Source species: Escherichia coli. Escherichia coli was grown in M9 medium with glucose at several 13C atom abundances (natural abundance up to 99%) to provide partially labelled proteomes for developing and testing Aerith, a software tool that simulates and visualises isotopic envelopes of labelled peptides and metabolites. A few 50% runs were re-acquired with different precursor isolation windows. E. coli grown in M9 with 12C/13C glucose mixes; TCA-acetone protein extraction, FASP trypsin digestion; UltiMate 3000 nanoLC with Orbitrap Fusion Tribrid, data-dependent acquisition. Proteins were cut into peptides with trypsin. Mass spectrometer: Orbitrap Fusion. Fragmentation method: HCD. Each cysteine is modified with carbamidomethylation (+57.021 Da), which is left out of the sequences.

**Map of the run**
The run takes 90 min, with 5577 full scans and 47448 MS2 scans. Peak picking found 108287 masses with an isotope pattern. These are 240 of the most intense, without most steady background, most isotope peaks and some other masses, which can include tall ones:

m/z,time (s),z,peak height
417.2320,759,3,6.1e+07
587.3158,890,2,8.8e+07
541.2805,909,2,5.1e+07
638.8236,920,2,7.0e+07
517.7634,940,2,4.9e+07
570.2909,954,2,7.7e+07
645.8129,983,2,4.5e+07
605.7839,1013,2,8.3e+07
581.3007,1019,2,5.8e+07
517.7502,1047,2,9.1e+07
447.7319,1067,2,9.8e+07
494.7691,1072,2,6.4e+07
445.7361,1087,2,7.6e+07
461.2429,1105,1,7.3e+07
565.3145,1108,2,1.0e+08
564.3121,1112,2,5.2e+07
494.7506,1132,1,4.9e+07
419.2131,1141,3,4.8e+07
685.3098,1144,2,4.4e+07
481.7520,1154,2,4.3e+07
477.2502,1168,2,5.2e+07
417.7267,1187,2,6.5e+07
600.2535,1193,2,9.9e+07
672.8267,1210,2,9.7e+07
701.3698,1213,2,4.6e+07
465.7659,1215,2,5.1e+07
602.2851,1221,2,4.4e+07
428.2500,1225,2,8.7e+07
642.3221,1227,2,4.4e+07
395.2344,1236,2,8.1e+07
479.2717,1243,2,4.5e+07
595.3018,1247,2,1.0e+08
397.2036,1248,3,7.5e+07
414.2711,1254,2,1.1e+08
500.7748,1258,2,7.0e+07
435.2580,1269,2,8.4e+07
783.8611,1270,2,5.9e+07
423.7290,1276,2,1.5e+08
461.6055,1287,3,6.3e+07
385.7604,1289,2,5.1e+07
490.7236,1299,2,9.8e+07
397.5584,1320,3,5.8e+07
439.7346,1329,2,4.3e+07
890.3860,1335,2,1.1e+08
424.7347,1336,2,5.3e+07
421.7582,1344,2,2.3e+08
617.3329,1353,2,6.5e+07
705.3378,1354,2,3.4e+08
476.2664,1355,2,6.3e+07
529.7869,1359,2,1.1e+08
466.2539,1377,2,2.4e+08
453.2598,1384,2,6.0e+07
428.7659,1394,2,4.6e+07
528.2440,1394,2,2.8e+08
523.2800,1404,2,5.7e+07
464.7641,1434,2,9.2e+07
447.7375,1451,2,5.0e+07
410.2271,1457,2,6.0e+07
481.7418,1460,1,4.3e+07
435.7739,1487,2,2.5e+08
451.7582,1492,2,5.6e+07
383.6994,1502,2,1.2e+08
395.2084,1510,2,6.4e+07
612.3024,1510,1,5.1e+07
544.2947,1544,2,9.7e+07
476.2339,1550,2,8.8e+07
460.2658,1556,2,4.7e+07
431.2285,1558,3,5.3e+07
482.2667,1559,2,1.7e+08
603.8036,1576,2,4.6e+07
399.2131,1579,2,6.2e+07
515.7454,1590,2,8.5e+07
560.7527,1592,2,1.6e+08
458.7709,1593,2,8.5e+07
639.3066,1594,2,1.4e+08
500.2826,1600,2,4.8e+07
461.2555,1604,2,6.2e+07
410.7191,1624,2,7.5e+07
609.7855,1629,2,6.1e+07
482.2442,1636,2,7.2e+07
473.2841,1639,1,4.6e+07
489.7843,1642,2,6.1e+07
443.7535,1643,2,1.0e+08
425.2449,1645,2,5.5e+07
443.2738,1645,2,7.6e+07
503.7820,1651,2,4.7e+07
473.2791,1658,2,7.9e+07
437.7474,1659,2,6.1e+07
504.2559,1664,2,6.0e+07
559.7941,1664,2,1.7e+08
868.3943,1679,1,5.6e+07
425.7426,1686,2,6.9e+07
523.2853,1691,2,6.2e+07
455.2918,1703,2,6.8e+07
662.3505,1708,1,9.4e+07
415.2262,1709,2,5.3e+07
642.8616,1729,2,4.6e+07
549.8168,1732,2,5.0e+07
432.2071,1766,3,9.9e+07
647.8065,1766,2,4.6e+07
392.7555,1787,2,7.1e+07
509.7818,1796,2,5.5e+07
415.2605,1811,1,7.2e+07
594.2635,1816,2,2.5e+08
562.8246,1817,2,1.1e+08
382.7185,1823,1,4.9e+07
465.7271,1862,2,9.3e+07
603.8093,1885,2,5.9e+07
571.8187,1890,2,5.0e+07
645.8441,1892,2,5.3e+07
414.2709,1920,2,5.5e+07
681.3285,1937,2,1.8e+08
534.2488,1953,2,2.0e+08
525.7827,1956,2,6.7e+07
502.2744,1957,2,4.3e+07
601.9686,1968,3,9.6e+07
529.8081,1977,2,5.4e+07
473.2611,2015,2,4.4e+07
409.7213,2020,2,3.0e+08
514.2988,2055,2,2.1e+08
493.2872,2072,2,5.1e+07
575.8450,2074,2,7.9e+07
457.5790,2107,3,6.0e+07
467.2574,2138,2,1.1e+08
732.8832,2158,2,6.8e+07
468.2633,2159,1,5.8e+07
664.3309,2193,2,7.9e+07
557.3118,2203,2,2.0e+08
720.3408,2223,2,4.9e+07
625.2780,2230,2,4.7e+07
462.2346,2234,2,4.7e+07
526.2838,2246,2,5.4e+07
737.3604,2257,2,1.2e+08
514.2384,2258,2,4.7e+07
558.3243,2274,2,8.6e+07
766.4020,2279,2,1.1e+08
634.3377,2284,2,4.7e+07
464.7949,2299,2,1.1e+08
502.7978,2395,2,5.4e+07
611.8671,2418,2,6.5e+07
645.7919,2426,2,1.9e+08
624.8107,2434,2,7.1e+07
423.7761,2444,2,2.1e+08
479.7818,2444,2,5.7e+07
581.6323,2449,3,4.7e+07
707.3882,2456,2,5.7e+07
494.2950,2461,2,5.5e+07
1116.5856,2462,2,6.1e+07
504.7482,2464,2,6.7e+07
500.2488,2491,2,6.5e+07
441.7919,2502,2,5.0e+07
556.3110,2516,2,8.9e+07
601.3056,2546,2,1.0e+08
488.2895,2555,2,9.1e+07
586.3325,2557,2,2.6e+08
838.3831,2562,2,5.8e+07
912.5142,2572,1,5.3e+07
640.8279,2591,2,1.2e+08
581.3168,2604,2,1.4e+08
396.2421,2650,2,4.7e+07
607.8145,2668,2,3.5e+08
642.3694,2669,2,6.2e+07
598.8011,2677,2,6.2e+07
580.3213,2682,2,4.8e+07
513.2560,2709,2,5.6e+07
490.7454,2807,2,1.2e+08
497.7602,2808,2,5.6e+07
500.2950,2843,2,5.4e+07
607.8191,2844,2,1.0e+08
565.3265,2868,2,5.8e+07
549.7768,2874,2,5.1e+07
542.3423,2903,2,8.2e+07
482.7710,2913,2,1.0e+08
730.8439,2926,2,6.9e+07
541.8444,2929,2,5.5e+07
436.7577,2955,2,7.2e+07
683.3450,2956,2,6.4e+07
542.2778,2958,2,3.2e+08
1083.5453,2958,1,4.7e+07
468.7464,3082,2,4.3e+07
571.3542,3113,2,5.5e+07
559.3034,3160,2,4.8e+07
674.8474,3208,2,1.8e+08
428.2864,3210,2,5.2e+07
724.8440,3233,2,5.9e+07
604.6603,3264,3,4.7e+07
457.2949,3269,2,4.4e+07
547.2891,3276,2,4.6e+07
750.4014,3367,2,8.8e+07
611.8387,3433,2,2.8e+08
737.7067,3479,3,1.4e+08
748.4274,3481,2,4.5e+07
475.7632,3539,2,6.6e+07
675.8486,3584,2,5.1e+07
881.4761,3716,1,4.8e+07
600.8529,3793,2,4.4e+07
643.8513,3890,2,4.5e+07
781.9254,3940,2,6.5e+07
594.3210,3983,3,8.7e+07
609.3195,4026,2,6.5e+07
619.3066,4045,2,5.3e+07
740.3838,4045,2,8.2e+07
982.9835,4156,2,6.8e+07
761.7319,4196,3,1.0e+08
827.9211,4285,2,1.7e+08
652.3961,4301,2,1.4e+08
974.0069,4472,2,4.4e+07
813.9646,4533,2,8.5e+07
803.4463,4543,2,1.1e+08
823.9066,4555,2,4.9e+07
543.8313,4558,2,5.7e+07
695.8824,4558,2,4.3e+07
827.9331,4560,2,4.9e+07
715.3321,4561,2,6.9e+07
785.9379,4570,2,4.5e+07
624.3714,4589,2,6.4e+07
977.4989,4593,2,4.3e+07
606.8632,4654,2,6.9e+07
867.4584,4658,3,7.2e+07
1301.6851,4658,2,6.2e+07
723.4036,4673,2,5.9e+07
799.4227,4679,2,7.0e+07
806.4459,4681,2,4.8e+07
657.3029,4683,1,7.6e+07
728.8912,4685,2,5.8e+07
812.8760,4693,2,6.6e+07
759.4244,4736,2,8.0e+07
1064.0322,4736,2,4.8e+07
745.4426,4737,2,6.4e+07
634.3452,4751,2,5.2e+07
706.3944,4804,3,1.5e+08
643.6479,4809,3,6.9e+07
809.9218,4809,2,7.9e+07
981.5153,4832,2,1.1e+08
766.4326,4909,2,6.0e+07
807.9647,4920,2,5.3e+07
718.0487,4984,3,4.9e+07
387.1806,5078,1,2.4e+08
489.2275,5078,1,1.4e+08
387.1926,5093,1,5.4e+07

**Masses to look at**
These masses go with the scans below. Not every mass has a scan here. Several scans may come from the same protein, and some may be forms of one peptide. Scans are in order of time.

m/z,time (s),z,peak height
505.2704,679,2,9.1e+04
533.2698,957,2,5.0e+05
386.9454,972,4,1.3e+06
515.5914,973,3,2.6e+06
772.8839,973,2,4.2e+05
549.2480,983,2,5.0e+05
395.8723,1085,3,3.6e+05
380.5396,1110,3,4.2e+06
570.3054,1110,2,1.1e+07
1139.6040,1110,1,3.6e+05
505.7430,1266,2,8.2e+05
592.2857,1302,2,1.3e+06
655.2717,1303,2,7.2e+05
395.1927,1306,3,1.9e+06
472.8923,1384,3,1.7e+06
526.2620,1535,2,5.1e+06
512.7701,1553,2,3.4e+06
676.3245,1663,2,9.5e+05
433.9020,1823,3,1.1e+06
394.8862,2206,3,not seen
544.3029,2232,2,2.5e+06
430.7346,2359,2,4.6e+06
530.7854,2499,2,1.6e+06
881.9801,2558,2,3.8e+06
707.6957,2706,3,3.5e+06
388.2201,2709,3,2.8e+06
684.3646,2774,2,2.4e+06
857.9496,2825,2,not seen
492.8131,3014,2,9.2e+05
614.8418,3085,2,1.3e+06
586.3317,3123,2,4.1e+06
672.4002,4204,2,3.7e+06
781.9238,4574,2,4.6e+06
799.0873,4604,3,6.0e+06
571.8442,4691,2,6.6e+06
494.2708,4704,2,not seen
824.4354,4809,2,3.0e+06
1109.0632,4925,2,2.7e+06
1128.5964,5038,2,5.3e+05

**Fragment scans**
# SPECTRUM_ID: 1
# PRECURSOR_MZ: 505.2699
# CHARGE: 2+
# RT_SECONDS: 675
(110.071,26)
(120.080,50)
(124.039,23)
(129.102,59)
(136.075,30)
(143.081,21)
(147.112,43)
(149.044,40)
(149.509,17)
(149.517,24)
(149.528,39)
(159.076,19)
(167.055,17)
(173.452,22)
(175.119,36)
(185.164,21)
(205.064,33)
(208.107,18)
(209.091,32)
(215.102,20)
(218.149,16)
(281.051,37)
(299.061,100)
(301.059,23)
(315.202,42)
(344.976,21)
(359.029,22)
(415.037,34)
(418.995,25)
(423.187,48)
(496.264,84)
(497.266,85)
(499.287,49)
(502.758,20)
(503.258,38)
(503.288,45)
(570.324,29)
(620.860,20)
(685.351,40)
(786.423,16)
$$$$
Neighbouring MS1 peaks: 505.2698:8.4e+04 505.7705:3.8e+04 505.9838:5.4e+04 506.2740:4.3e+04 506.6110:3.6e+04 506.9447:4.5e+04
Explained peaks:
| m/z | ion |
|---|---|
| 496.26 | p-H2O++ |
| 129.10 | y1-H2O+ |
| 499.29 | y5+ |
| 423.19 | b4-NH3+ |
| 147.11 | y1+ |
| 315.20 | y3+ |
| 685.35 | y7+ |
| 209.09 | b2-NH3+ |
| 570.32 | y6+ |
| 208.11 | b2-H2O+ |
| 218.15 | y2+ |
Assignment: QPVDAPSPAK
ID confidence: 0.99
Other candidates: none
Protein: Uncharacterized isochorismatase family protein YecD (yecD, P0ADI8)

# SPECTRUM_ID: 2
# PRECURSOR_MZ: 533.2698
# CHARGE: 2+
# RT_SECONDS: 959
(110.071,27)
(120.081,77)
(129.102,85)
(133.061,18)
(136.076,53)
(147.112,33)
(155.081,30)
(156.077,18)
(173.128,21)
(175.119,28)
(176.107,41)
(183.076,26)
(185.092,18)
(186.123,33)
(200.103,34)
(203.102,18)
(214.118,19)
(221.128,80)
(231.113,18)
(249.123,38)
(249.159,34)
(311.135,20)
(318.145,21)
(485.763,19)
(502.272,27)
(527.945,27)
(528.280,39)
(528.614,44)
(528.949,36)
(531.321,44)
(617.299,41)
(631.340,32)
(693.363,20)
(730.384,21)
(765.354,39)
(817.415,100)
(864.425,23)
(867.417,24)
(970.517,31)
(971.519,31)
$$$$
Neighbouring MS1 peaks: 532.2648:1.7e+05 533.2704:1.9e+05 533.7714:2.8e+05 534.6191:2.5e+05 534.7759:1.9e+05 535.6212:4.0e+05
Explained peaks:
| m/z | ion |
|---|---|
| 817.42 | y7+ |
| 221.13 | a2+ |
| 120.08 | immonium F |
| 617.30 | y5+ |
| 249.12 | b2+ |
| 175.12 | y1+ |
| 502.27 | y4+ |
| 730.38 | y6+ |
| 318.15 | b3-H2O+ |
| 231.11 | b2-H2O+ |
Assignment: FTSLDQAQR
ID confidence: 0.99
Other candidates: none
Protein: Isochorismate synthase MenF (menF, P38051)

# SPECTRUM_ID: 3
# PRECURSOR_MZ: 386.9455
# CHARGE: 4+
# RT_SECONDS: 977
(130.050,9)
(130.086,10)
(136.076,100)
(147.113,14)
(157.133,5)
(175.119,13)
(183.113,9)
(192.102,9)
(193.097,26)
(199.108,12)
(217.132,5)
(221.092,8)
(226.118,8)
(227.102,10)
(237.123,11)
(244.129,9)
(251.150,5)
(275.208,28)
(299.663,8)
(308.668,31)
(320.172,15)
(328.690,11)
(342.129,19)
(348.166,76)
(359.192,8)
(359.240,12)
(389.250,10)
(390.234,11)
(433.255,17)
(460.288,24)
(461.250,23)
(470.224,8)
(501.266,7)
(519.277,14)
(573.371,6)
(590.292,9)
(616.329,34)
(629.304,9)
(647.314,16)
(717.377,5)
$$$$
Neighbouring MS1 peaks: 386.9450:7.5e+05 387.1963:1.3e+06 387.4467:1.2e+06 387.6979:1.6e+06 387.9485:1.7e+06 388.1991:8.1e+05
Explained peaks:
| m/z | ion |
|---|---|
| 136.08 | immonium Y |
| 348.17 | b3-H2O+ |
| 616.33 | y5+ |
| 308.67 | y5++ |
| 275.21 | y2+ |
| 193.10 | internal GY-CO |
| 461.25 | b4-H2O+ |
| 342.13 | internal PED |
| 647.31 | b6-H2O+ |
| 147.11 | y1+ |
| 519.28 | y4+ |
| 199.11 | internal TP |
| 390.23 | y3+ |
| 227.10 | internal PE |
| 130.09 | y1-NH3+ |
| 590.29 | y10++ |
| 244.13 | internal DK |
| 359.19 | y6++ |
| 470.22 | internal PEDK |
| 299.66 | y5-H2O++ |
| 221.09 | internal GY |
| 501.27 | y4-H2O+ |
| 717.38 | y6+ |
| 251.15 | internal HI |
Assignment: EVHIEGYTPEDKK
ID confidence: 0.99
Other candidates: none
Protein: Probable Fe(2+)-trafficking protein (yggX, P0A8P4)

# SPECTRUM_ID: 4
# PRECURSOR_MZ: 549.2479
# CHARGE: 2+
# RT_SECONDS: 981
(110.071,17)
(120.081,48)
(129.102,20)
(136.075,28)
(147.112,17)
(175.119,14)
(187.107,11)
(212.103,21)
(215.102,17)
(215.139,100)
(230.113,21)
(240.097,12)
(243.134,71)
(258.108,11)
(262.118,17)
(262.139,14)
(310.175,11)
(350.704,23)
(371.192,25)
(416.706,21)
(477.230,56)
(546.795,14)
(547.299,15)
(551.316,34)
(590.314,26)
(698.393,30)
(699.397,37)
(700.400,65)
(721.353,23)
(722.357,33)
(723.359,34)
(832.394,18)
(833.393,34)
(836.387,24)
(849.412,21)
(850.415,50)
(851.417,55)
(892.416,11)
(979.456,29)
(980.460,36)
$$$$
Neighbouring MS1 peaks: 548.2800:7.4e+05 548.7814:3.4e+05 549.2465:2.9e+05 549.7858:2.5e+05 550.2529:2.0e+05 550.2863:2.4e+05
Explained peaks:
| m/z | ion |
|---|---|
| 120.08 | immonium F |
| 136.08 | immonium Y |
| 836.39 | y7+ |
| 129.10 | y1-H2O+ |
| 147.11 | y1+ |
| 262.12 | b2+ |
| 310.18 | y2+ |
Assignment: FNAENPDYK
ID confidence: 0.90
Other candidates: none
Protein: sn-glycerol-3-phosphate-binding periplasmic protein UgpB (ugpB, P0AG81)

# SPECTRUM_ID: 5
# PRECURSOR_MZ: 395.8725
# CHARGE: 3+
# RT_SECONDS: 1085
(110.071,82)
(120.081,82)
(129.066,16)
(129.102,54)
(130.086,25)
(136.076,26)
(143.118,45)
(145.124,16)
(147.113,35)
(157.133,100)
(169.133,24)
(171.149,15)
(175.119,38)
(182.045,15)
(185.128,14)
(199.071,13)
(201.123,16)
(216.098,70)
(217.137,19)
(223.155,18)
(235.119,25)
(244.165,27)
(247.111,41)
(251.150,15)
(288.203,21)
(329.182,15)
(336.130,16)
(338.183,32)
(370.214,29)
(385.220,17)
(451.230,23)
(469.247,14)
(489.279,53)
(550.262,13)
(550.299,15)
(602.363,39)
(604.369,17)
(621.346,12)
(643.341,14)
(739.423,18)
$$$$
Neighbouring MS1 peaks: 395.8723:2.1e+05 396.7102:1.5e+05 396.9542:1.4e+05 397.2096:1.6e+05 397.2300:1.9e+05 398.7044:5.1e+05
Explained peaks:
| m/z | ion |
|---|---|
| 157.13 | a2+ |
| 110.07 | immonium H |
| 489.28 | y4+ |
| 602.36 | y5+ |
| 175.12 | y1+ |
| 338.18 | internal HIS |
| 370.21 | y6++ |
| 288.20 | y2+ |
| 739.42 | y6+ |
| 385.22 | y3-NH3+ |
| 185.13 | b2+ |
Assignment: AIDM(+15.99)HISNLR
ID confidence: 0.99
Other candidates: none
Protein: Transcriptional regulatory protein CpxR (cpxR, P0AE89)

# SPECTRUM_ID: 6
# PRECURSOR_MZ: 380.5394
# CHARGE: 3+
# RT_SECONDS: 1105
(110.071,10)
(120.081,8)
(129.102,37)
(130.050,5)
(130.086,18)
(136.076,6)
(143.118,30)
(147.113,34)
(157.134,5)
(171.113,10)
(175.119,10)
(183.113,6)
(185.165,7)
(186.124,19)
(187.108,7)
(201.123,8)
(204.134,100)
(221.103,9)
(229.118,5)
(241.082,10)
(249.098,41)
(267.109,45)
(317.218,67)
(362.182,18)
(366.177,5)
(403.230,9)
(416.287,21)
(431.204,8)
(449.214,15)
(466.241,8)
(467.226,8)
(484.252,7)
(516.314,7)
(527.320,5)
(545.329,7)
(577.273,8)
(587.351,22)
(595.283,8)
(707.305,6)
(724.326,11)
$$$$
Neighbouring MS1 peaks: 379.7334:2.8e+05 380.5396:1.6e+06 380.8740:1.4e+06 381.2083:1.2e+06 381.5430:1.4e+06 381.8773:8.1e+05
Explained peaks:
| m/z | ion |
|---|---|
| 204.13 | y2+ |
| 317.22 | y3+ |
| 267.11 | b2+ |
| 249.10 | b2-H2O+ |
| 129.10 | y1-H2O+ |
| 147.11 | y1+ |
| 143.12 | internal LG-CO |
| 416.29 | y4+ |
| 186.12 | y2-H2O+ |
| 130.09 | y1-NH3+ |
| 362.18 | b3-H2O+ |
| 449.21 | b4-H2O+ |
| 724.33 | b6+ |
| 110.07 | immonium H |
| 171.11 | internal LG |
| 577.27 | b5-H2O+ |
| 466.24 | internal HLSQ |
| 595.28 | b5+ |
| 201.12 | internal LS |
| 467.23 | b4+ |
| 545.33 | y5+ |
| 187.11 | y2-NH3+ |
| 183.11 | internal LS-H2O |
| 707.31 | b6-NH3+ |
| 527.32 | y5-H2O+ |
| 229.12 | internal EV |
Assignment: EHLSQEVLGK
ID confidence: 0.99
Other candidates: none
Protein: Transcriptional regulatory protein CpxR (cpxR, P0AE89)

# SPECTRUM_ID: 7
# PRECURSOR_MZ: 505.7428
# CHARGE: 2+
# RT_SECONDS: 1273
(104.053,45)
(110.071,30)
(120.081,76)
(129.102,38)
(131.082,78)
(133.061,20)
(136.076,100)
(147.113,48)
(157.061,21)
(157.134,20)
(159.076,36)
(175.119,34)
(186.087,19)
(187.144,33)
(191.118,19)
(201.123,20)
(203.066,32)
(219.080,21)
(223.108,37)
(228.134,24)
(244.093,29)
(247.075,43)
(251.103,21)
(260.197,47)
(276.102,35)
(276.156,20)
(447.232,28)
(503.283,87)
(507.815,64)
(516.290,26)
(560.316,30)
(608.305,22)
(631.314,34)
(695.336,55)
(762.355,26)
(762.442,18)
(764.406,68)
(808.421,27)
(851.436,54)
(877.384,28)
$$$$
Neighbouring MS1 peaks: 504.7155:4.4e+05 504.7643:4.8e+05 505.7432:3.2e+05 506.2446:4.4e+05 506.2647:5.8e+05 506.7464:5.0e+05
Explained peaks: nothing assigned
Assignment: unassigned

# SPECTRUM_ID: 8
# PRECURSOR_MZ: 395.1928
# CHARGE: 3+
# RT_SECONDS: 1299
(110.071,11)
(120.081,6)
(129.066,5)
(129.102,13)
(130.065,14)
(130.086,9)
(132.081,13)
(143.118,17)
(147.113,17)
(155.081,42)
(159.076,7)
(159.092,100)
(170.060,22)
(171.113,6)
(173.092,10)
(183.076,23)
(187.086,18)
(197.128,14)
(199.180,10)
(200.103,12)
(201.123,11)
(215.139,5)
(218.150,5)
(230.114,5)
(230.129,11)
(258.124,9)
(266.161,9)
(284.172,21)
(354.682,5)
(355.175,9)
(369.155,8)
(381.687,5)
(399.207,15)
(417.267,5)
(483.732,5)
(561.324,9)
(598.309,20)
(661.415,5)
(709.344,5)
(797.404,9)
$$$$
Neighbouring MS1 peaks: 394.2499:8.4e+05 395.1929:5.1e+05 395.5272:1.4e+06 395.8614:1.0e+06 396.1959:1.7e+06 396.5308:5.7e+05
Explained peaks:
| m/z | ion |
|---|---|
| 159.09 | immonium W |
| 183.08 | b2-H2O+ |
| 284.17 | y2+ |
| 598.31 | y4+ |
| 147.11 | y1+ |
| 399.21 | y6++ |
| 129.10 | y1-H2O+ |
| 200.10 | internal AQ |
| 110.07 | immonium H |
| 230.13 | internal AW-CO |
| 173.09 | a2+ |
| 266.16 | y2-H2O+ |
| 130.09 | y1-NH3+ |
| 258.12 | internal AW |
| 797.40 | y6+ |
| 355.18 | y5-NH3++ |
| 369.16 | b3-H2O+ |
| 709.34 | y5-NH3+ |
| 483.73 | y7-NH3++ |
Assignment: EAWAQWQHK
ID confidence: 0.99
Other candidates: none
Protein: Probable Fe(2+)-trafficking protein (yggX, P0A8P4)

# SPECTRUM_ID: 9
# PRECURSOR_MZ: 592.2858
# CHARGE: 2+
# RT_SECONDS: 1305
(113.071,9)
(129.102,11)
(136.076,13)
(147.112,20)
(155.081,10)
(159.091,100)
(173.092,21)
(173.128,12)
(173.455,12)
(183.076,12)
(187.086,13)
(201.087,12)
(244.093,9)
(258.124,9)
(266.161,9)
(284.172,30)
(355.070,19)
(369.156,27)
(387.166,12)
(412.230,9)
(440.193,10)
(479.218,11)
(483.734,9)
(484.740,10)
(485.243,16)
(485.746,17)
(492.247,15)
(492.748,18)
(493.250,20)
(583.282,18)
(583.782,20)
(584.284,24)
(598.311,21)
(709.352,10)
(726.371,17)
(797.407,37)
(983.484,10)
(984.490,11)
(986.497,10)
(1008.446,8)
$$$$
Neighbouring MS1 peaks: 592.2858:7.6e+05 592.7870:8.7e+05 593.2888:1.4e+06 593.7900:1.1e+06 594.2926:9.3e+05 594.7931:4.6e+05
Same neutral mass as scan 8, in a different charge state and at about the same time. The peaks in common include that scan's y1+, y2+, y4+ and y6+.
Explained peaks:
| m/z | ion |
|---|---|
| 159.09 | immonium W |
| 797.41 | y6+ |
| 284.17 | y2+ |
| 369.16 | b3-H2O+ |
| 584.28 | p-H2O++ iso2 |
| 173.09 | a2+ |
| 598.31 | y4+ |
| 583.78 | p-H2O++ iso1 |
| 147.11 | y1+ |
| 493.25 | y7++ iso2 |
| 583.28 | p-H2O++ |
| 492.75 | y7++ iso1 |
| 726.37 | y5+ |
| 492.25 | y7++ |
| 201.09 | b2+ |
| 183.08 | b2-H2O+ |
| 387.17 | b3+ |
| 984.49 | y7+ iso1 |
| 129.10 | y1-H2O+ |
| 983.48 | y7+ |
| 440.19 | b4-H2O+ |
| 266.16 | y2-H2O+ |
| 258.12 | internal AW |
| 412.23 | y3+ |
| 483.73 | y7-NH3++ |
Assignment: EAWAQWQHK
ID confidence: 0.99
Other candidates: none
Protein: Probable Fe(2+)-trafficking protein (yggX, P0A8P4)

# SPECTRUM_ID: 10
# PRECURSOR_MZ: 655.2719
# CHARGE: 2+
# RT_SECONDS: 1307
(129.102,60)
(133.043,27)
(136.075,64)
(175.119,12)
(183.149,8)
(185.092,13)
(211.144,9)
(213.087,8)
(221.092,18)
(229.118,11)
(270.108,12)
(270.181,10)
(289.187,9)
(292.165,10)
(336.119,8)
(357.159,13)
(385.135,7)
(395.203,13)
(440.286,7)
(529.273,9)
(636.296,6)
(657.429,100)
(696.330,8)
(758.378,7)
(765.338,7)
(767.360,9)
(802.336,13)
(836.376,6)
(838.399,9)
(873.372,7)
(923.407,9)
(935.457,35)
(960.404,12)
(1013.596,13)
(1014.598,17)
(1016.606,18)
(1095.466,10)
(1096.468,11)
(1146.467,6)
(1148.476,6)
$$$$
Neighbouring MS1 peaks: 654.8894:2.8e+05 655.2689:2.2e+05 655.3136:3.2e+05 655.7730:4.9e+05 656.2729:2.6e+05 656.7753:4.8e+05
Explained peaks:
| m/z | ion |
|---|---|
| 136.08 | immonium Y |
| 221.09 | b2+ |
| 802.34 | y6+ |
| 395.20 | y3+ |
| 175.12 | y1+ |
| 960.40 | y8+ |
| 336.12 | internal DGY |
| 873.37 | y7+ |
| 1146.47 | y10+ |
Assignment: YGESAYEDGYR
ID confidence: 0.99
Other candidates: none
Protein: Penicillin-binding protein 1A (mrcA, P02918)

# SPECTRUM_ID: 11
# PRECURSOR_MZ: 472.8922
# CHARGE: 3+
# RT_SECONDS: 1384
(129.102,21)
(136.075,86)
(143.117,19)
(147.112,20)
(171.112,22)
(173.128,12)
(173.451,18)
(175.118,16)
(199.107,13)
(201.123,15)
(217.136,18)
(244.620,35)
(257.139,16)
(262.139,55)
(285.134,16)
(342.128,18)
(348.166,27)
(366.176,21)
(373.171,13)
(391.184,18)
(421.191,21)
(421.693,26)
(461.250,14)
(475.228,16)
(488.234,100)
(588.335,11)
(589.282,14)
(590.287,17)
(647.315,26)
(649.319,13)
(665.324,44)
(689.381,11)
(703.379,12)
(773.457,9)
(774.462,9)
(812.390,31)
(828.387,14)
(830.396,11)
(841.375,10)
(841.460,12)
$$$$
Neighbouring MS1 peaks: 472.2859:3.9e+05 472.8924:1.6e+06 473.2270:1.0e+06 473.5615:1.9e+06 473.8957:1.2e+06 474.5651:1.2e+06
Compared with scan 3, the neutral mass is about 128.10 Da lighter. Shared peaks include scan 3's y1+. Moved by the same mass, divided by the ion's charge: scan 3's y3+ to 262.14 (y2+ here), y4+ to 391.18 (y3+ here), y5+ to 488.23 (y4+ here), y5++ to 244.62 (y4++ here), y6+ to 589.28 (y5+ here).
Explained peaks:
| m/z | ion |
|---|---|
| 488.23 | y4+ |
| 136.08 | immonium Y |
| 262.14 | y2+ |
| 665.32 | b6+ |
| 244.62 | y4++ |
| 348.17 | b3-H2O+ |
| 647.32 | b6-H2O+ |
| 171.11 | internal TP-CO |
| 129.10 | y1-H2O+ |
| 366.18 | b3+ |
| 147.11 | y1+ |
| 391.18 | y3+ |
| 342.13 | internal PED |
| 590.29 | b5-H2O+ |
| 201.12 | a2+ |
| 461.25 | b4-H2O+ |
| 828.39 | b7+ |
| 589.28 | y5+ |
| 199.11 | internal TP |
| 373.17 | y3-H2O+ |
Assignment: EVHIEGYTPEDK
ID confidence: 0.99
Other candidates: none
Protein: Probable Fe(2+)-trafficking protein (yggX, P0A8P4)

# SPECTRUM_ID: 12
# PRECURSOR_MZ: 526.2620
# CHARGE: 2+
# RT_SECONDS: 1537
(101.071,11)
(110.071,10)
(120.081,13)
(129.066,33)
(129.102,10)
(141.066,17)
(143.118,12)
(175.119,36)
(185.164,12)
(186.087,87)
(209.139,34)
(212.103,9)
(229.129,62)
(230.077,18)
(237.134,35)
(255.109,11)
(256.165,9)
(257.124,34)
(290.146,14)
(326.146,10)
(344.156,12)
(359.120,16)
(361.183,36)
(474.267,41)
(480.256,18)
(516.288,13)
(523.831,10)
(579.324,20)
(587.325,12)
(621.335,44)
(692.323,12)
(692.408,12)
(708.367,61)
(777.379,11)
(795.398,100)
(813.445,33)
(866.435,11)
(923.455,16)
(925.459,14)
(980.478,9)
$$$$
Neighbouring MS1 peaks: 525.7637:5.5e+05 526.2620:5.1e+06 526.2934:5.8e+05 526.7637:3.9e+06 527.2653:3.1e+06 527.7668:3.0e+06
Explained peaks:
| m/z | ion |
|---|---|
| 795.40 | y7+ |
| 186.09 | b3+ |
| 229.13 | a4+ |
| 708.37 | y6+ |
| 621.34 | y5+ |
| 474.27 | y4+ |
| 175.12 | y1+ |
| 361.18 | y3+ |
| 257.12 | b4+ |
| 129.07 | b2+ |
| 923.46 | y9+ |
| 290.15 | y2+ |
| 120.08 | immonium F |
| 344.16 | b5+ |
| 101.07 | a2+ |
| 866.44 | y8+ |
| 326.15 | b5-H2O+ |
| 980.48 | y10+ |
Assignment: AGGASSFLADR
ID confidence: 0.99
Other candidates: none
Protein: Sulfite reductase [NADPH] flavoprotein alpha-component (cysJ, P38038)

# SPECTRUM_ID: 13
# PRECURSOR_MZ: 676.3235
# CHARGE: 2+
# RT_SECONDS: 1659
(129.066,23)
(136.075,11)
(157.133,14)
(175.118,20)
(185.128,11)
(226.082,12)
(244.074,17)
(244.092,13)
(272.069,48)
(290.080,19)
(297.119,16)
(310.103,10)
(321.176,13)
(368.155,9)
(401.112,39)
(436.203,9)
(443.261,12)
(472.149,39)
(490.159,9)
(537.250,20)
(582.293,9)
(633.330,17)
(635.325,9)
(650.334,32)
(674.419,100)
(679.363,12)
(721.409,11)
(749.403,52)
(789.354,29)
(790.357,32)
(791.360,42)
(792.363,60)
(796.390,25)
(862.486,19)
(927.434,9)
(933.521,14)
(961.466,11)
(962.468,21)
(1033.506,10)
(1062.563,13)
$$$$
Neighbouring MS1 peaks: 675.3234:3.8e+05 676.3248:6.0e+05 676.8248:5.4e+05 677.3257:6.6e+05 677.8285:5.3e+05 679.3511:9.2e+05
Explained peaks:
| m/z | ion |
|---|---|
| 749.40 | y7+ |
| 272.07 | b2-H2O+ |
| 401.11 | b3-H2O+ |
| 472.15 | b4-H2O+ |
| 650.33 | y6+ |
| 537.25 | y5+ |
| 290.08 | b2+ |
| 862.49 | y8+ |
| 933.52 | y9+ |
| 321.18 | y3+ |
| 1062.56 | y10+ |
| 436.20 | y4+ |
| 490.16 | b4+ |
Assignment: ECEAIVLTDSSK
ID confidence: 0.99
Other candidates: none
Protein: Uncharacterized HTH-type transcriptional regulator YciT (yciT, P76034)

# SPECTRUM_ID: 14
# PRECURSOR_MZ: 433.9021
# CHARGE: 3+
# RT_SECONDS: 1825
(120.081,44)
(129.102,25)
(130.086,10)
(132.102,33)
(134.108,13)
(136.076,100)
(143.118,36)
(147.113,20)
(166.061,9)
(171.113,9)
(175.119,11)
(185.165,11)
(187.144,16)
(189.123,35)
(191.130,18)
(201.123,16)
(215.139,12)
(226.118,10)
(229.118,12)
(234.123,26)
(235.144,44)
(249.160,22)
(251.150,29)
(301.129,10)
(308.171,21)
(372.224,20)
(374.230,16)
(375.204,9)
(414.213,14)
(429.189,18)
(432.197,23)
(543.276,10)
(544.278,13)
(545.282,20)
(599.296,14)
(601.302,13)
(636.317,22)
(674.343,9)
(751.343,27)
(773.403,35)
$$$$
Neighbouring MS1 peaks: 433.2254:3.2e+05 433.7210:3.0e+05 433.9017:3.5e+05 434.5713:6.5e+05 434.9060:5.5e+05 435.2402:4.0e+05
Explained peaks:
| m/z | ion |
|---|---|
| 136.08 | immonium Y |
| 773.40 | y7+ |
| 129.10 | y1-H2O+ |
| 249.16 | a2+ |
| 147.11 | y1+ |
| 372.22 | b3-H2O+ |
| 414.21 | internal YLH |
| 130.09 | y1-NH3+ |
Assignment: LYLHPEALSEK
ID confidence: 0.60
Other candidates: none
Protein: L-seryl-tRNA(Sec) selenium transferase (selA, P0A822), if the peptide is right

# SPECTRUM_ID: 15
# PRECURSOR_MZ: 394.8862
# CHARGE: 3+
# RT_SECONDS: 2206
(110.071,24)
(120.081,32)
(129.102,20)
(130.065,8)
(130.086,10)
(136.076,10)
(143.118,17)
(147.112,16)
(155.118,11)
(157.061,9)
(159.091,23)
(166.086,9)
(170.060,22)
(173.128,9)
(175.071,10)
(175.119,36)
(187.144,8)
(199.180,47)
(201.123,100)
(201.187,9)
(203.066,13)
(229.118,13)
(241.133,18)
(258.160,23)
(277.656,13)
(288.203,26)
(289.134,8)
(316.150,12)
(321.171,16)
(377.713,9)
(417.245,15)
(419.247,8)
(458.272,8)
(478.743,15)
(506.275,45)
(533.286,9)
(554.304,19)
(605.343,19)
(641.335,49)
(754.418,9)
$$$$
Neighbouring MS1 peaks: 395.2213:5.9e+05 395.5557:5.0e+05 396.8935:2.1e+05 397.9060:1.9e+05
Explained peaks:
| m/z | ion |
|---|---|
| 641.34 | y5+ |
| 199.18 | a2+ |
| 175.12 | y1+ |
| 288.20 | y2+ |
| 110.07 | immonium H |
| 554.30 | y4+ |
| 321.17 | y5++ |
| 417.25 | y3+ |
| 478.74 | y8++ |
| 277.66 | y4++ |
| 316.15 | internal LSD |
| 754.42 | y6+ |
| 377.71 | y6++ |
Assignment: LLSDISHELR
ID confidence: 0.99
Other candidates: none
Protein: Sensor protein CpxA (cpxA, P0AE84)

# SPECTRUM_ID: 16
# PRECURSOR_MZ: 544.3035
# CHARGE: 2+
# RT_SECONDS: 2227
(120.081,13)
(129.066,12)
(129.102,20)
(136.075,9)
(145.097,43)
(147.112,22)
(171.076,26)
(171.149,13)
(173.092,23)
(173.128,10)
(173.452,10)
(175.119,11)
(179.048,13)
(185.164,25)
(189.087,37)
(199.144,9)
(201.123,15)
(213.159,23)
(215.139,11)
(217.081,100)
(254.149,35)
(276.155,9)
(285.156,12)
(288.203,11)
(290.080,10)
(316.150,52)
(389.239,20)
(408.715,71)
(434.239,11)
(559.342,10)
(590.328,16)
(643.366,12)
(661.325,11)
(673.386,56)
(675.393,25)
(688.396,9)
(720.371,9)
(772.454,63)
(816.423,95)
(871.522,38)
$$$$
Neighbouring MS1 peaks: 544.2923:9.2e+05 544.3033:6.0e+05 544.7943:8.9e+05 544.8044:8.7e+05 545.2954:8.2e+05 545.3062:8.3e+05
Explained peaks:
| m/z | ion |
|---|---|
| 217.08 | b2+ |
| 772.45 | y7+ |
| 673.39 | y6+ |
| 316.15 | b3+ |
| 871.52 | y8+ |
| 189.09 | a2+ |
| 185.16 | internal VL-CO |
| 213.16 | internal VL |
| 147.11 | y1+ |
| 389.24 | y3+ |
| 129.10 | y1-H2O+ |
| 171.15 | internal VV-CO |
| 285.16 | internal VNA |
| 559.34 | y5+ |
| 276.16 | y2+ |
| 199.14 | internal VV |
Assignment: TDVVNAVLEK
ID confidence: 0.99
Other candidates: none
Protein: Uncharacterized HTH-type transcriptional regulator YciT (yciT, P76034)

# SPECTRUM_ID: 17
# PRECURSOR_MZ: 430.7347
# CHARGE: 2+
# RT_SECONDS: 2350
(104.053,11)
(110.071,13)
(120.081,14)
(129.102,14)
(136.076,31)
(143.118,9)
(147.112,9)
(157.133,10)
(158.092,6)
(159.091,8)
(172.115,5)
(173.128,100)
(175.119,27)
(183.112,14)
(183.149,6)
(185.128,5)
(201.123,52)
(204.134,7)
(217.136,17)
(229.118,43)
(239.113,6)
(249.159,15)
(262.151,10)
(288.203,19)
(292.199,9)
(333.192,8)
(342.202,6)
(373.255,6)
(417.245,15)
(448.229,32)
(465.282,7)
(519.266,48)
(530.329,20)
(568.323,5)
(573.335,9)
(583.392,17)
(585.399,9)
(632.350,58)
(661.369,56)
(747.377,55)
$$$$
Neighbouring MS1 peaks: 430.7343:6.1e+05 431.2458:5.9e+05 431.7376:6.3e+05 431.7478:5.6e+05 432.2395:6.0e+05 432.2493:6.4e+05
Explained peaks:
| m/z | ion |
|---|---|
| 632.35 | y5+ |
| 747.38 | y6+ |
| 201.12 | a2+ |
| 519.27 | y4+ |
| 229.12 | b2+ |
| 448.23 | y3+ |
| 175.12 | y1+ |
| 262.15 | y2+ |
| 157.13 | internal LA-CO |
| 159.09 | immonium W |
| 342.20 | b3+ |
| 158.09 | y1-NH3+ |
| 185.13 | internal LA |
Assignment: IDLAWSR
ID confidence: 0.99
Other candidates: none
Protein: Sulfite reductase [NADPH] flavoprotein alpha-component (cysJ, P38038)

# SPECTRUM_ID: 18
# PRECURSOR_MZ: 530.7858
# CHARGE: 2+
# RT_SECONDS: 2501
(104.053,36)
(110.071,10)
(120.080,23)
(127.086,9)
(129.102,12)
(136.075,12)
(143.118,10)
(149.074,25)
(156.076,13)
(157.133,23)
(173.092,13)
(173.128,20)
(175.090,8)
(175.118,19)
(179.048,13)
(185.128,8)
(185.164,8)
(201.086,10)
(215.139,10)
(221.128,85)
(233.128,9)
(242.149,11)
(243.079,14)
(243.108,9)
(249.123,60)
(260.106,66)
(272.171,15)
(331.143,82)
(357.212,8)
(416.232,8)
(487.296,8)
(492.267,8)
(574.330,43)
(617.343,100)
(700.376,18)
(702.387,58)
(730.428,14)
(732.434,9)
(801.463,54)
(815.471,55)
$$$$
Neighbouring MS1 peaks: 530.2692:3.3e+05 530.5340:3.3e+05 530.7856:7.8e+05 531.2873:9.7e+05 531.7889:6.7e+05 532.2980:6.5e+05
Explained peaks:
| m/z | ion |
|---|---|
| 617.34 | y5+ |
| 331.14 | b3+ |
| 260.11 | b2+ |
| 801.46 | y7+ |
| 104.05 | immonium M |
| 175.12 | y1+ |
| 243.08 | b2-NH3+ |
| 730.43 | y6+ |
Assignment: MQAIPMTLR
ID confidence: 0.99
Other candidates: none
Protein: Transcription elongation factor GreA (greA, P0A6W7)

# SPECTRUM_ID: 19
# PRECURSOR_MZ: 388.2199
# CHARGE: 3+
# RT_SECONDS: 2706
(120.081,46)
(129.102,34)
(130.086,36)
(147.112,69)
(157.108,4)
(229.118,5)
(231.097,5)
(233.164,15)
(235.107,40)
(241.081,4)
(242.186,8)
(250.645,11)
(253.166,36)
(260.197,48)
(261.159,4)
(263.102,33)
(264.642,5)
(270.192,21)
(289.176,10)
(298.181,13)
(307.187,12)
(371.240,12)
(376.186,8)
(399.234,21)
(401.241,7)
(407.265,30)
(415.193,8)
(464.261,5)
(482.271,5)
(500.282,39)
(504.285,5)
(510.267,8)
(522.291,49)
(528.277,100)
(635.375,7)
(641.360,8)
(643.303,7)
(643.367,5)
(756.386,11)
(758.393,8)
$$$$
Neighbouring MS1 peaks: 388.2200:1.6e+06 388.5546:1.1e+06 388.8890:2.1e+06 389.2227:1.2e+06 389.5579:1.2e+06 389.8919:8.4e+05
Explained peaks:
| m/z | ion |
|---|---|
| 528.28 | b4+ |
| 147.11 | y1+ |
| 522.29 | y4+ |
| 260.20 | y2+ |
| 120.08 | immonium F |
| 235.11 | internal DF-CO |
| 500.28 | a4+ |
| 253.17 | b2-NH3+ |
| 130.09 | y1-NH3+ |
| 129.10 | y1-H2O+ |
| 263.10 | internal DF |
| 407.27 | y3+ |
| 399.23 | b3+ |
| 270.19 | b2+ |
| 233.16 | internal FL-CO |
| 371.24 | a3+ |
| 756.39 | b6+ |
| 510.27 | b4-H2O+ |
| 641.36 | b5+ |
| 242.19 | y2-H2O+ |
| 415.19 | internal REE |
| 376.19 | internal LDF |
| 635.38 | y5+ |
| 229.12 | internal LD |
| 504.29 | y4-H2O+ |
| 264.64 | b4++ |
| 261.16 | internal FL |
Assignment: LREELDFLK
ID confidence: 0.99
Other candidates: none
Protein: Transcription elongation factor GreA (greA, P0A6W7)

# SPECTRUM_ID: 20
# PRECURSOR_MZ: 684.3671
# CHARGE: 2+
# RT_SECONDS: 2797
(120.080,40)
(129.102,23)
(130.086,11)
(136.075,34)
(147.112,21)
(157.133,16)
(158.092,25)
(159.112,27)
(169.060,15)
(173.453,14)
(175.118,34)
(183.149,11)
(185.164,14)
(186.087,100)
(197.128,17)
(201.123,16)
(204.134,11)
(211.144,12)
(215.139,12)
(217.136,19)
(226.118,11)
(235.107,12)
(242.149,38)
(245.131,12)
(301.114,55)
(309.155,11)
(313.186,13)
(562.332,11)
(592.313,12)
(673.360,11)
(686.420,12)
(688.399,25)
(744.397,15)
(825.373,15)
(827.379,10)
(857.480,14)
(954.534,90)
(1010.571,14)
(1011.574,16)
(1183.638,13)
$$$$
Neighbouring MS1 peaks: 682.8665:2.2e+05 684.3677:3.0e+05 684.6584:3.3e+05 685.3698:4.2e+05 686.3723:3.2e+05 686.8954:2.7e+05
Explained peaks:
| m/z | ion |
|---|---|
| 186.09 | b2+ |
| 954.53 | y9+ |
| 301.11 | b3+ |
| 175.12 | y1+ |
| 158.09 | a2+ |
| 744.40 | y7+ |
| 169.06 | b2-NH3+ |
| 857.48 | y8+ |
| 313.19 | internal LAQ |
| 211.14 | internal LP |
| 673.36 | y6+ |
| 183.15 | internal LP-CO |
Assignment: NADLPLAQAAIDR
ID confidence: 0.99
Other candidates: none
Protein: Outer membrane protein assembly factor BamD (bamD, P0AC04)

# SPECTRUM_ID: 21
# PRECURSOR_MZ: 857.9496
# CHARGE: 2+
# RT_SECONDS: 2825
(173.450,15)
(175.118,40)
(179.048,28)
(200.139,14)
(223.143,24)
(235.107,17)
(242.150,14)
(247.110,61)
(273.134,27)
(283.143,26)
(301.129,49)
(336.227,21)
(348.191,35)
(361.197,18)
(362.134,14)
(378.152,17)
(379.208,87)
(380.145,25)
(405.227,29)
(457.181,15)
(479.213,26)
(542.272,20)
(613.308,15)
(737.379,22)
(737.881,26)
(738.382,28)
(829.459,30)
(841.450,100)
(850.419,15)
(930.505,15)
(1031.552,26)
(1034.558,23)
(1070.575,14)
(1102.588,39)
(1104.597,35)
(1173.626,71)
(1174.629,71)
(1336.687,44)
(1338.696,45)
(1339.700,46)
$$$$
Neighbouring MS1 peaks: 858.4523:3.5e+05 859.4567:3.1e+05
Explained peaks:
| m/z | ion |
|---|---|
| 379.21 | b3+ |
| 1174.63 | y11+ iso1 |
| 1173.63 | y11+ |
| 1336.69 | y12+ |
| 175.12 | y1+ |
| 1102.59 | y10+ |
| 829.46 | y7+ |
| 405.23 | y3+ |
| 738.38 | y13++ iso2 |
| 737.88 | y13++ iso1 |
| 1031.55 | y9+ |
| 737.38 | y13++ |
| 542.27 | b4+ |
| 361.20 | b3-H2O+ |
| 930.51 | y8+ |
| 613.31 | b5+ |
| 242.15 | b2+ |
Assignment: LQHYAATTPIVDMVR
ID confidence: 0.99
Other candidates: none
Protein: Sulfite reductase [NADPH] flavoprotein alpha-component (cysJ, P38038)

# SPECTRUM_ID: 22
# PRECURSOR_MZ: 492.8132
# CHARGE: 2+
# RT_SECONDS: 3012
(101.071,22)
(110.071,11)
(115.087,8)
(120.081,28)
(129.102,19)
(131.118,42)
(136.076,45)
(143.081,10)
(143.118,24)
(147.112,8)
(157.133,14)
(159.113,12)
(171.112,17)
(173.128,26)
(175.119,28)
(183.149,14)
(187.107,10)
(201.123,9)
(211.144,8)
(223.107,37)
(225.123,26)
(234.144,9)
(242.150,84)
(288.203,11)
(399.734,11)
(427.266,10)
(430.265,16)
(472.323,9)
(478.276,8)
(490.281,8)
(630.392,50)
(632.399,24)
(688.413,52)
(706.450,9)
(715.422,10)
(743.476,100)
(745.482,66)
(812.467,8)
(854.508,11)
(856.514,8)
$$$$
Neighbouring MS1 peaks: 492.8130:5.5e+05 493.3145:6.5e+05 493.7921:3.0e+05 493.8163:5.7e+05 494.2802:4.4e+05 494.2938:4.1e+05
Explained peaks:
| m/z | ion |
|---|---|
| 743.48 | y7+ |
| 242.15 | b2+ |
| 630.39 | y6+ |
| 175.12 | y1+ |
| 225.12 | b2-NH3+ |
| 101.07 | immonium Q |
| 288.20 | y2+ |
| 854.51 | y8-NH3+ |
| 427.27 | y8-H2O++ |
| 472.32 | y4+ |
Assignment: LQLGTALLR
ID confidence: 0.99
Other candidates: none
Protein: Sensor protein CpxA (cpxA, P0AE84)

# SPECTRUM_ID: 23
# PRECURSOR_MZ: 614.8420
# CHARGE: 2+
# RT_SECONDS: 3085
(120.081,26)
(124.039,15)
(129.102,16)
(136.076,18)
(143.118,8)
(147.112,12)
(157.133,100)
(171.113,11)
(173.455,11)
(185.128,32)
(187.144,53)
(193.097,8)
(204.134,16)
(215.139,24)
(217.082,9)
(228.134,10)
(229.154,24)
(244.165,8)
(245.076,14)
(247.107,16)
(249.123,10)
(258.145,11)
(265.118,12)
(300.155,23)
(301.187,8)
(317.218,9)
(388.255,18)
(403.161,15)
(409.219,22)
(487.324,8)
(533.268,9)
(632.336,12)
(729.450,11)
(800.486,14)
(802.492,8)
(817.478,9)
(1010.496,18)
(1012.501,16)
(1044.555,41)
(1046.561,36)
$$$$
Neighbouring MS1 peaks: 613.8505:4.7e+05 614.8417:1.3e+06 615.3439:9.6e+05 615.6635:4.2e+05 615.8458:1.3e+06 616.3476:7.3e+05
Explained peaks:
| m/z | ion |
|---|---|
| 157.13 | a2+ |
| 1044.56 | y10+ |
| 185.13 | b2+ |
| 300.16 | b3+ |
| 388.26 | y4+ |
| 129.10 | y1-H2O+ |
| 204.13 | y2+ |
| 800.49 | y8+ |
| 147.11 | y1+ |
| 729.45 | y7+ |
| 317.22 | y3+ |
| 487.32 | y5+ |
Assignment: AIDEAELVALGK
ID confidence: 0.99
Other candidates: none
Protein: L-seryl-tRNA(Sec) selenium transferase (selA, P0A822)

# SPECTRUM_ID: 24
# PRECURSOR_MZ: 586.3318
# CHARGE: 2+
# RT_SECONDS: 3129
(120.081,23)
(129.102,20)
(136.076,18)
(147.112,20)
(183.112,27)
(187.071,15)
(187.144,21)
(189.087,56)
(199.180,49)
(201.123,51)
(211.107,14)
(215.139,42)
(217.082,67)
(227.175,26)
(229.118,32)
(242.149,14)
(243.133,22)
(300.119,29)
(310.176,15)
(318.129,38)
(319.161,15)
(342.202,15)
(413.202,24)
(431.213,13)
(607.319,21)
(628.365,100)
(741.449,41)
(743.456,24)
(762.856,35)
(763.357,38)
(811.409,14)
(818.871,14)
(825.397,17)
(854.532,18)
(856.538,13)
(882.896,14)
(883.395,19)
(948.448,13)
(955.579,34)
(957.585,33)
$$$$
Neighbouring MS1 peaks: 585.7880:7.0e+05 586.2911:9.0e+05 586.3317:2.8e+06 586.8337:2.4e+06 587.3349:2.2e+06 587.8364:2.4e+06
Explained peaks:
| m/z | ion |
|---|---|
| 628.37 | y6+ |
| 217.08 | b2+ |
| 189.09 | a2+ |
| 199.18 | internal LL-CO |
| 215.14 | internal TL |
| 741.45 | y7+ |
| 318.13 | b3+ |
| 955.58 | y9+ |
| 300.12 | b3-H2O+ |
| 227.18 | internal LL |
| 413.20 | b4-H2O+ |
| 187.14 | internal TL-CO |
| 147.11 | y1+ |
| 129.10 | y1-H2O+ |
| 854.53 | y8+ |
| 319.16 | y3+ |
| 431.21 | b4+ |
Assignment: SETLLPLVGDK
ID confidence: 0.99
Other candidates: none
Protein: Sulfite reductase [NADPH] flavoprotein alpha-component (cysJ, P38038)

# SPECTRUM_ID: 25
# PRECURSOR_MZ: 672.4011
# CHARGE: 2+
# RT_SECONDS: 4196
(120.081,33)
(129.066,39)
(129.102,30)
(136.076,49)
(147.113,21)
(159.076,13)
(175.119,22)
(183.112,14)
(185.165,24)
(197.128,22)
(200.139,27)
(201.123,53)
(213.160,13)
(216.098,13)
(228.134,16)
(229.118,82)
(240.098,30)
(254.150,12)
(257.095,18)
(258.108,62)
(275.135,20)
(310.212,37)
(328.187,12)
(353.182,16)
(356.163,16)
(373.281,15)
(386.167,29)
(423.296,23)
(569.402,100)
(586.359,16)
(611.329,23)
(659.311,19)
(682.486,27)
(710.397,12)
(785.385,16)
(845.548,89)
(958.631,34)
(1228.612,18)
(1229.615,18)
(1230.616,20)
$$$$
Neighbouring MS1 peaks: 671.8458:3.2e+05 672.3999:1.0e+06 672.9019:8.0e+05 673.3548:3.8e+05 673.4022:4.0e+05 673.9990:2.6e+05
Explained peaks:
| m/z | ion |
|---|---|
| 569.40 | y5+ |
| 845.55 | y7+ |
| 258.11 | b3+ |
| 136.08 | immonium Y |
| 129.07 | b2+ |
| 310.21 | internal IPV |
| 958.63 | y8+ |
| 240.10 | b3-H2O+ |
| 129.10 | y1-H2O+ |
| 386.17 | b4+ |
| 682.49 | y6+ |
| 185.17 | internal VL-CO |
| 423.30 | internal IPVL |
| 197.13 | internal PV |
| 147.11 | y1+ |
| 373.28 | y3+ |
| 213.16 | internal VL |
Assignment: GAEQIYIPVLIK
ID confidence: 0.99
Other candidates: none
Protein: Tryptophanase (tnaA, Q8XB34)

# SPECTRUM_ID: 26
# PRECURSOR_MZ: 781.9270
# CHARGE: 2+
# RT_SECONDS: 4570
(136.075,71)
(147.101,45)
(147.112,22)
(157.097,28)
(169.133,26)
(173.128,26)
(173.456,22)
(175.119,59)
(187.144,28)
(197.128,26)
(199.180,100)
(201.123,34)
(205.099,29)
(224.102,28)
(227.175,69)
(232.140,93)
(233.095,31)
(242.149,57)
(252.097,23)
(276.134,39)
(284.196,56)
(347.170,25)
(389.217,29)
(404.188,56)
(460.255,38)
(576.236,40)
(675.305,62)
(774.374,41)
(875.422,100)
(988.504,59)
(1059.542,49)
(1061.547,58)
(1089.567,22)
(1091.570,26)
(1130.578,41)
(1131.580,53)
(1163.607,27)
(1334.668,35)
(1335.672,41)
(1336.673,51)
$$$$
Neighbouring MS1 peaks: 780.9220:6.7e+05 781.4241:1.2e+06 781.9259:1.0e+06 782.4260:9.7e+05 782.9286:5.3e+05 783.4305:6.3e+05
Explained peaks: nothing assigned
Assignment: no confident match

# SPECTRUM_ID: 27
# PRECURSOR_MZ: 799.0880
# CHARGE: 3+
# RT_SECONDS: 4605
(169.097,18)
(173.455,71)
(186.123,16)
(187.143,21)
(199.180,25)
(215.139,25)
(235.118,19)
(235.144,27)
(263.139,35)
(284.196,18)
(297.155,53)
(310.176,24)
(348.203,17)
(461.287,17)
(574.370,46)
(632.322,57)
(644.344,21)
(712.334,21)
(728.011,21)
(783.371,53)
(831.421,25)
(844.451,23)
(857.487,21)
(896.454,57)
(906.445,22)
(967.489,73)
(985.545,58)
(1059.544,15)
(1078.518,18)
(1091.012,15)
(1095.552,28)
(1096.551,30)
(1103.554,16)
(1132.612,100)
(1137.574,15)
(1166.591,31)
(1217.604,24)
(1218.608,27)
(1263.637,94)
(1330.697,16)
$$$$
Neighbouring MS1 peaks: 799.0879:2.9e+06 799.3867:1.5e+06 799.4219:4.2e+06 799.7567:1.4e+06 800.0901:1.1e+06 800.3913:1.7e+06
Explained peaks:
| m/z | ion |
|---|---|
| 1132.61 | b10+ |
| 1263.64 | y11+ |
| 967.49 | y8+ |
| 985.55 | b9+ |
| 632.32 | y11++ |
| 896.45 | y7+ |
| 297.16 | internal PAQ |
| 783.37 | y6+ |
| 574.37 | b5+ |
| 1166.59 | y10+ |
| 1096.55 | y9+ iso1 |
| 1095.55 | y9+ |
| 199.18 | a2+ |
| 310.18 | y2+ |
| 712.33 | y5+ |
| 857.49 | b8+ |
| 235.12 | internal PH |
| 1078.52 | y9-NH3+ |
| 169.10 | internal PA |
| 348.20 | internal LPH |
| 461.29 | b4+ |
Assignment: LLPHIPADQFPAQALACELYK
ID confidence: 0.99
Other candidates: none
Protein: Tryptophanase (tnaA, Q8XB34)

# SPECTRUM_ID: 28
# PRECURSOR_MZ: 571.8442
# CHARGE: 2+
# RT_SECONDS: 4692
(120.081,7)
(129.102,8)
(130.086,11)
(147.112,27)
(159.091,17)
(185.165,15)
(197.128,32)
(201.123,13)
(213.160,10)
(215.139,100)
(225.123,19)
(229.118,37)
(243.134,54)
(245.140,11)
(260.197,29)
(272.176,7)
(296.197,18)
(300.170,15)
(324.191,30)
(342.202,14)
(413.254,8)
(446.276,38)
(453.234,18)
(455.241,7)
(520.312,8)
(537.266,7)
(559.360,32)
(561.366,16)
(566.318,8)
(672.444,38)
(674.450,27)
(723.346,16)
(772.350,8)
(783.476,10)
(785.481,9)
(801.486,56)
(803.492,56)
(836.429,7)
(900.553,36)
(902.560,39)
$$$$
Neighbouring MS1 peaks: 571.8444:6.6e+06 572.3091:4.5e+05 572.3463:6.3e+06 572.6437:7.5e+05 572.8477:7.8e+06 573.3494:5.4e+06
Explained peaks:
| m/z | ion |
|---|---|
| 215.14 | a2+ |
| 801.49 | y6+ |
| 243.13 | b2+ |
| 446.28 | y3+ |
| 672.44 | y5+ |
| 229.12 | internal VE |
| 900.55 | y7+ |
| 559.36 | y4+ |
| 324.19 | b3-H2O+ |
| 260.20 | y2+ |
| 147.11 | y1+ |
| 225.12 | b2-H2O+ |
| 453.23 | b4-H2O+ |
| 159.09 | immonium W |
| 185.17 | internal LV-CO |
| 300.17 | internal LW |
| 342.20 | b3+ |
| 201.12 | internal VE-CO |
| 130.09 | y1-NH3+ |
| 213.16 | internal LV |
| 783.48 | y6-H2O+ |
| 566.32 | b5-H2O+ |
| 413.25 | internal LLW |
| 129.10 | y1-H2O+ |
| 272.18 | internal LW-CO |
Assignment: ELVELLWLK
ID confidence: 0.99
Other candidates: none
Protein: Sulfite reductase [NADPH] flavoprotein alpha-component (cysJ, P38038)

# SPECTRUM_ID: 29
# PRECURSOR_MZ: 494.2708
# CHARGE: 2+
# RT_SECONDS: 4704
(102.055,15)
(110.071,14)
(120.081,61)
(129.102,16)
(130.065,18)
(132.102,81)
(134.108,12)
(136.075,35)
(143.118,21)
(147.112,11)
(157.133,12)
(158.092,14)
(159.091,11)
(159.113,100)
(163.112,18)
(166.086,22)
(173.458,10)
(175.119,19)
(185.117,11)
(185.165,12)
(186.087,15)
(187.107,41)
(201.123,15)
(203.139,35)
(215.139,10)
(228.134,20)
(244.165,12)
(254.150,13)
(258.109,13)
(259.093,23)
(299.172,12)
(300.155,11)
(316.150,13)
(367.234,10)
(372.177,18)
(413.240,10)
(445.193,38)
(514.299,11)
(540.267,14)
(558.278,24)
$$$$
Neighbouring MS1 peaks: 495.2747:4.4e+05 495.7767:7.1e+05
Explained peaks:
| m/z | ion |
|---|---|
| 159.11 | a2+ |
| 132.10 | y1+ |
| 187.11 | b2+ |
| 445.19 | b4+ |
| 203.14 | y2+ |
| 558.28 | b5+ |
| 259.09 | internal EE |
| 228.13 | internal LN |
| 372.18 | internal EEI |
| 186.09 | internal NA |
| 102.06 | immonium E |
| 158.09 | internal NA-CO |
| 540.27 | b5-H2O+ |
| 316.15 | b3+ |
| 299.17 | y3-H2O+ |
| 300.16 | y3-NH3+ |
| 413.24 | y4-NH3+ |
Assignment: SVEEILNAL
ID confidence: 0.99
Other candidates: none
Protein: Uncharacterized isochorismatase family protein YecD (yecD, P0ADI8)

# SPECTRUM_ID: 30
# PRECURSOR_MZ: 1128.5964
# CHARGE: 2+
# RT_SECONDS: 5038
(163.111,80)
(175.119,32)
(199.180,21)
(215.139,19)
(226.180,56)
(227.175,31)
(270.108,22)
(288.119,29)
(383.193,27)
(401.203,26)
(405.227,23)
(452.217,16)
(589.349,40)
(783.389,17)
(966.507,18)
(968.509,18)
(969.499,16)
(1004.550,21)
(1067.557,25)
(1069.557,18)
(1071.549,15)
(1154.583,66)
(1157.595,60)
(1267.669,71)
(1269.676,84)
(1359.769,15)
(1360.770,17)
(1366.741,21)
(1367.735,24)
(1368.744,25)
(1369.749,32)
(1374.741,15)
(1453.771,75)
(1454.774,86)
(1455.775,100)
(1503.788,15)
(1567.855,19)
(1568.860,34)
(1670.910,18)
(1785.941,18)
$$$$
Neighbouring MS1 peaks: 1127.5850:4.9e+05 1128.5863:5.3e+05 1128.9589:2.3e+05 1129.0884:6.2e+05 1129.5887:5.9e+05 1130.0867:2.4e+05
Explained peaks:
| m/z | ion |
|---|---|
| 1455.78 | y13+ iso2 |
| 1454.77 | y13+ iso1 |
| 1453.77 | y13+ |
| 1267.67 | y11+ |
| 1154.58 | y10+ |
| 589.35 | y5+ |
| 175.12 | y1+ |
| 1369.75 | y12+ iso3 |
| 288.12 | b3+ |
| 383.19 | b4-H2O+ |
| 401.20 | b4+ |
| 1067.56 | y9+ |
| 1368.74 | y12+ iso2 |
| 1367.74 | y12+ iso1 |
| 405.23 | y3+ |
| 270.11 | b3-H2O+ |
| 1366.74 | y12+ |
| 966.51 | y8+ |
| 783.39 | b8-H2O+ |
Assignment: GETLADTISVISTYVDAIVMR isolated at M+2
ID confidence: 0.90
Other candidates: none
Protein: Aspartate carbamoyltransferase catalytic subunit (pyrB, P0A788)

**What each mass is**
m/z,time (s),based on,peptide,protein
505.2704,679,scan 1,QPVDAPSPAK,yecD
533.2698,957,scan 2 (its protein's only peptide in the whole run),FTSLDQAQR,menF (rests on one peptide)
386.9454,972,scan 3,EVHIEGYTPEDKK,yggX
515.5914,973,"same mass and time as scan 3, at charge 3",EVHIEGYTPEDKK,yggX
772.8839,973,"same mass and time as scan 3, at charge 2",EVHIEGYTPEDKK,yggX
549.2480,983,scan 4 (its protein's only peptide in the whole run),FNAENPDYK,ugpB (rests on one peptide)
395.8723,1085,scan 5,AIDM(+15.99)HISNLR,cpxR
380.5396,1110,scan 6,EHLSQEVLGK,cpxR
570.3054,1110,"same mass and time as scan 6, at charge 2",EHLSQEVLGK,cpxR
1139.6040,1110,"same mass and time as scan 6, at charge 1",EHLSQEVLGK,cpxR
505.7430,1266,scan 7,unknown,-
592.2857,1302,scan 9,EAWAQWQHK,yggX
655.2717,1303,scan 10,YGESAYEDGYR,mrcA
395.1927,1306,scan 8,EAWAQWQHK,yggX
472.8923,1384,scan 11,EVHIEGYTPEDK,yggX
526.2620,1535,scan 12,AGGASSFLADR,cysJ
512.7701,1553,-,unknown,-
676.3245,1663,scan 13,ECEAIVLTDSSK,yciT
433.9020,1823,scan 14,LYLHPEALSEK (uncertain),"selA, if the peptide is right"
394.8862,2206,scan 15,LLSDISHELR,cpxA
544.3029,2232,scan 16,TDVVNAVLEK,yciT
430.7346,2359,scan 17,IDLAWSR,cysJ
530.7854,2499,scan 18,MQAIPMTLR,greA
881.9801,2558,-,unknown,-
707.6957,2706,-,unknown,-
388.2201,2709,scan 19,LREELDFLK,greA
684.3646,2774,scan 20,NADLPLAQAAIDR,bamD
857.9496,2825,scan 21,LQHYAATTPIVDMVR,cysJ
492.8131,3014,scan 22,LQLGTALLR,cpxA
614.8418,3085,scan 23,AIDEAELVALGK,selA
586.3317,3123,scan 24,SETLLPLVGDK,cysJ
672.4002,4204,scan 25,GAEQIYIPVLIK,tnaA
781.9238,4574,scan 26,unknown,-
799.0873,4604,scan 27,LLPHIPADQFPAQALACELYK,tnaA
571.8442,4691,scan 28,ELVELLWLK,cysJ
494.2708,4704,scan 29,SVEEILNAL,yecD
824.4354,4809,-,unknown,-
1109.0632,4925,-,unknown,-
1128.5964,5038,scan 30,GETLADTISVISTYVDAIVMR isolated at M+2,pyrB

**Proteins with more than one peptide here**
- Scans 1 and 29: 2 peptides of Uncharacterized isochorismatase family protein YecD (yecD, P0ADI8). These scans cover residues 68-77 and 180-188 of its 188 residues.
- Scans 3, 8, 9 and 11: 3 peptides of Probable Fe(2+)-trafficking protein (yggX, P0A8P4). These scans cover residues 37-45 and 79-91 of its 91 residues.
- Scans 5 and 6: 2 peptides of Transcriptional regulatory protein CpxR (cpxR, P0AE89). These scans cover residues 179-188 and 196-205 of its 232 residues.
- Scans 12, 17, 21, 24 and 28: 5 peptides of Sulfite reductase [NADPH] flavoprotein alpha-component (cysJ, P38038). These scans cover residues 289-297, 338-348, 351-365, 418-428 and 514-520 of its 599 residues.
- Scans 13 and 16: 2 peptides of Uncharacterized HTH-type transcriptional regulator YciT (yciT, P76034). These scans cover residues 184-205 of its 249 residues.
- Scans 15 and 22: 2 peptides of Sensor protein CpxA (cpxA, P0AE84). These scans cover residues 242-251 and 257-265 of its 457 residues.
- Scans 18 and 19: 2 peptides of Transcription elongation factor GreA (greA, P0A6W7). These scans cover residues 1-9 and 14-22 of its 158 residues.
- Scans 25 and 27: 2 peptides of Tryptophanase (tnaA, Q8XB34). These scans cover residues 104-115 and 367-387 of its 471 residues.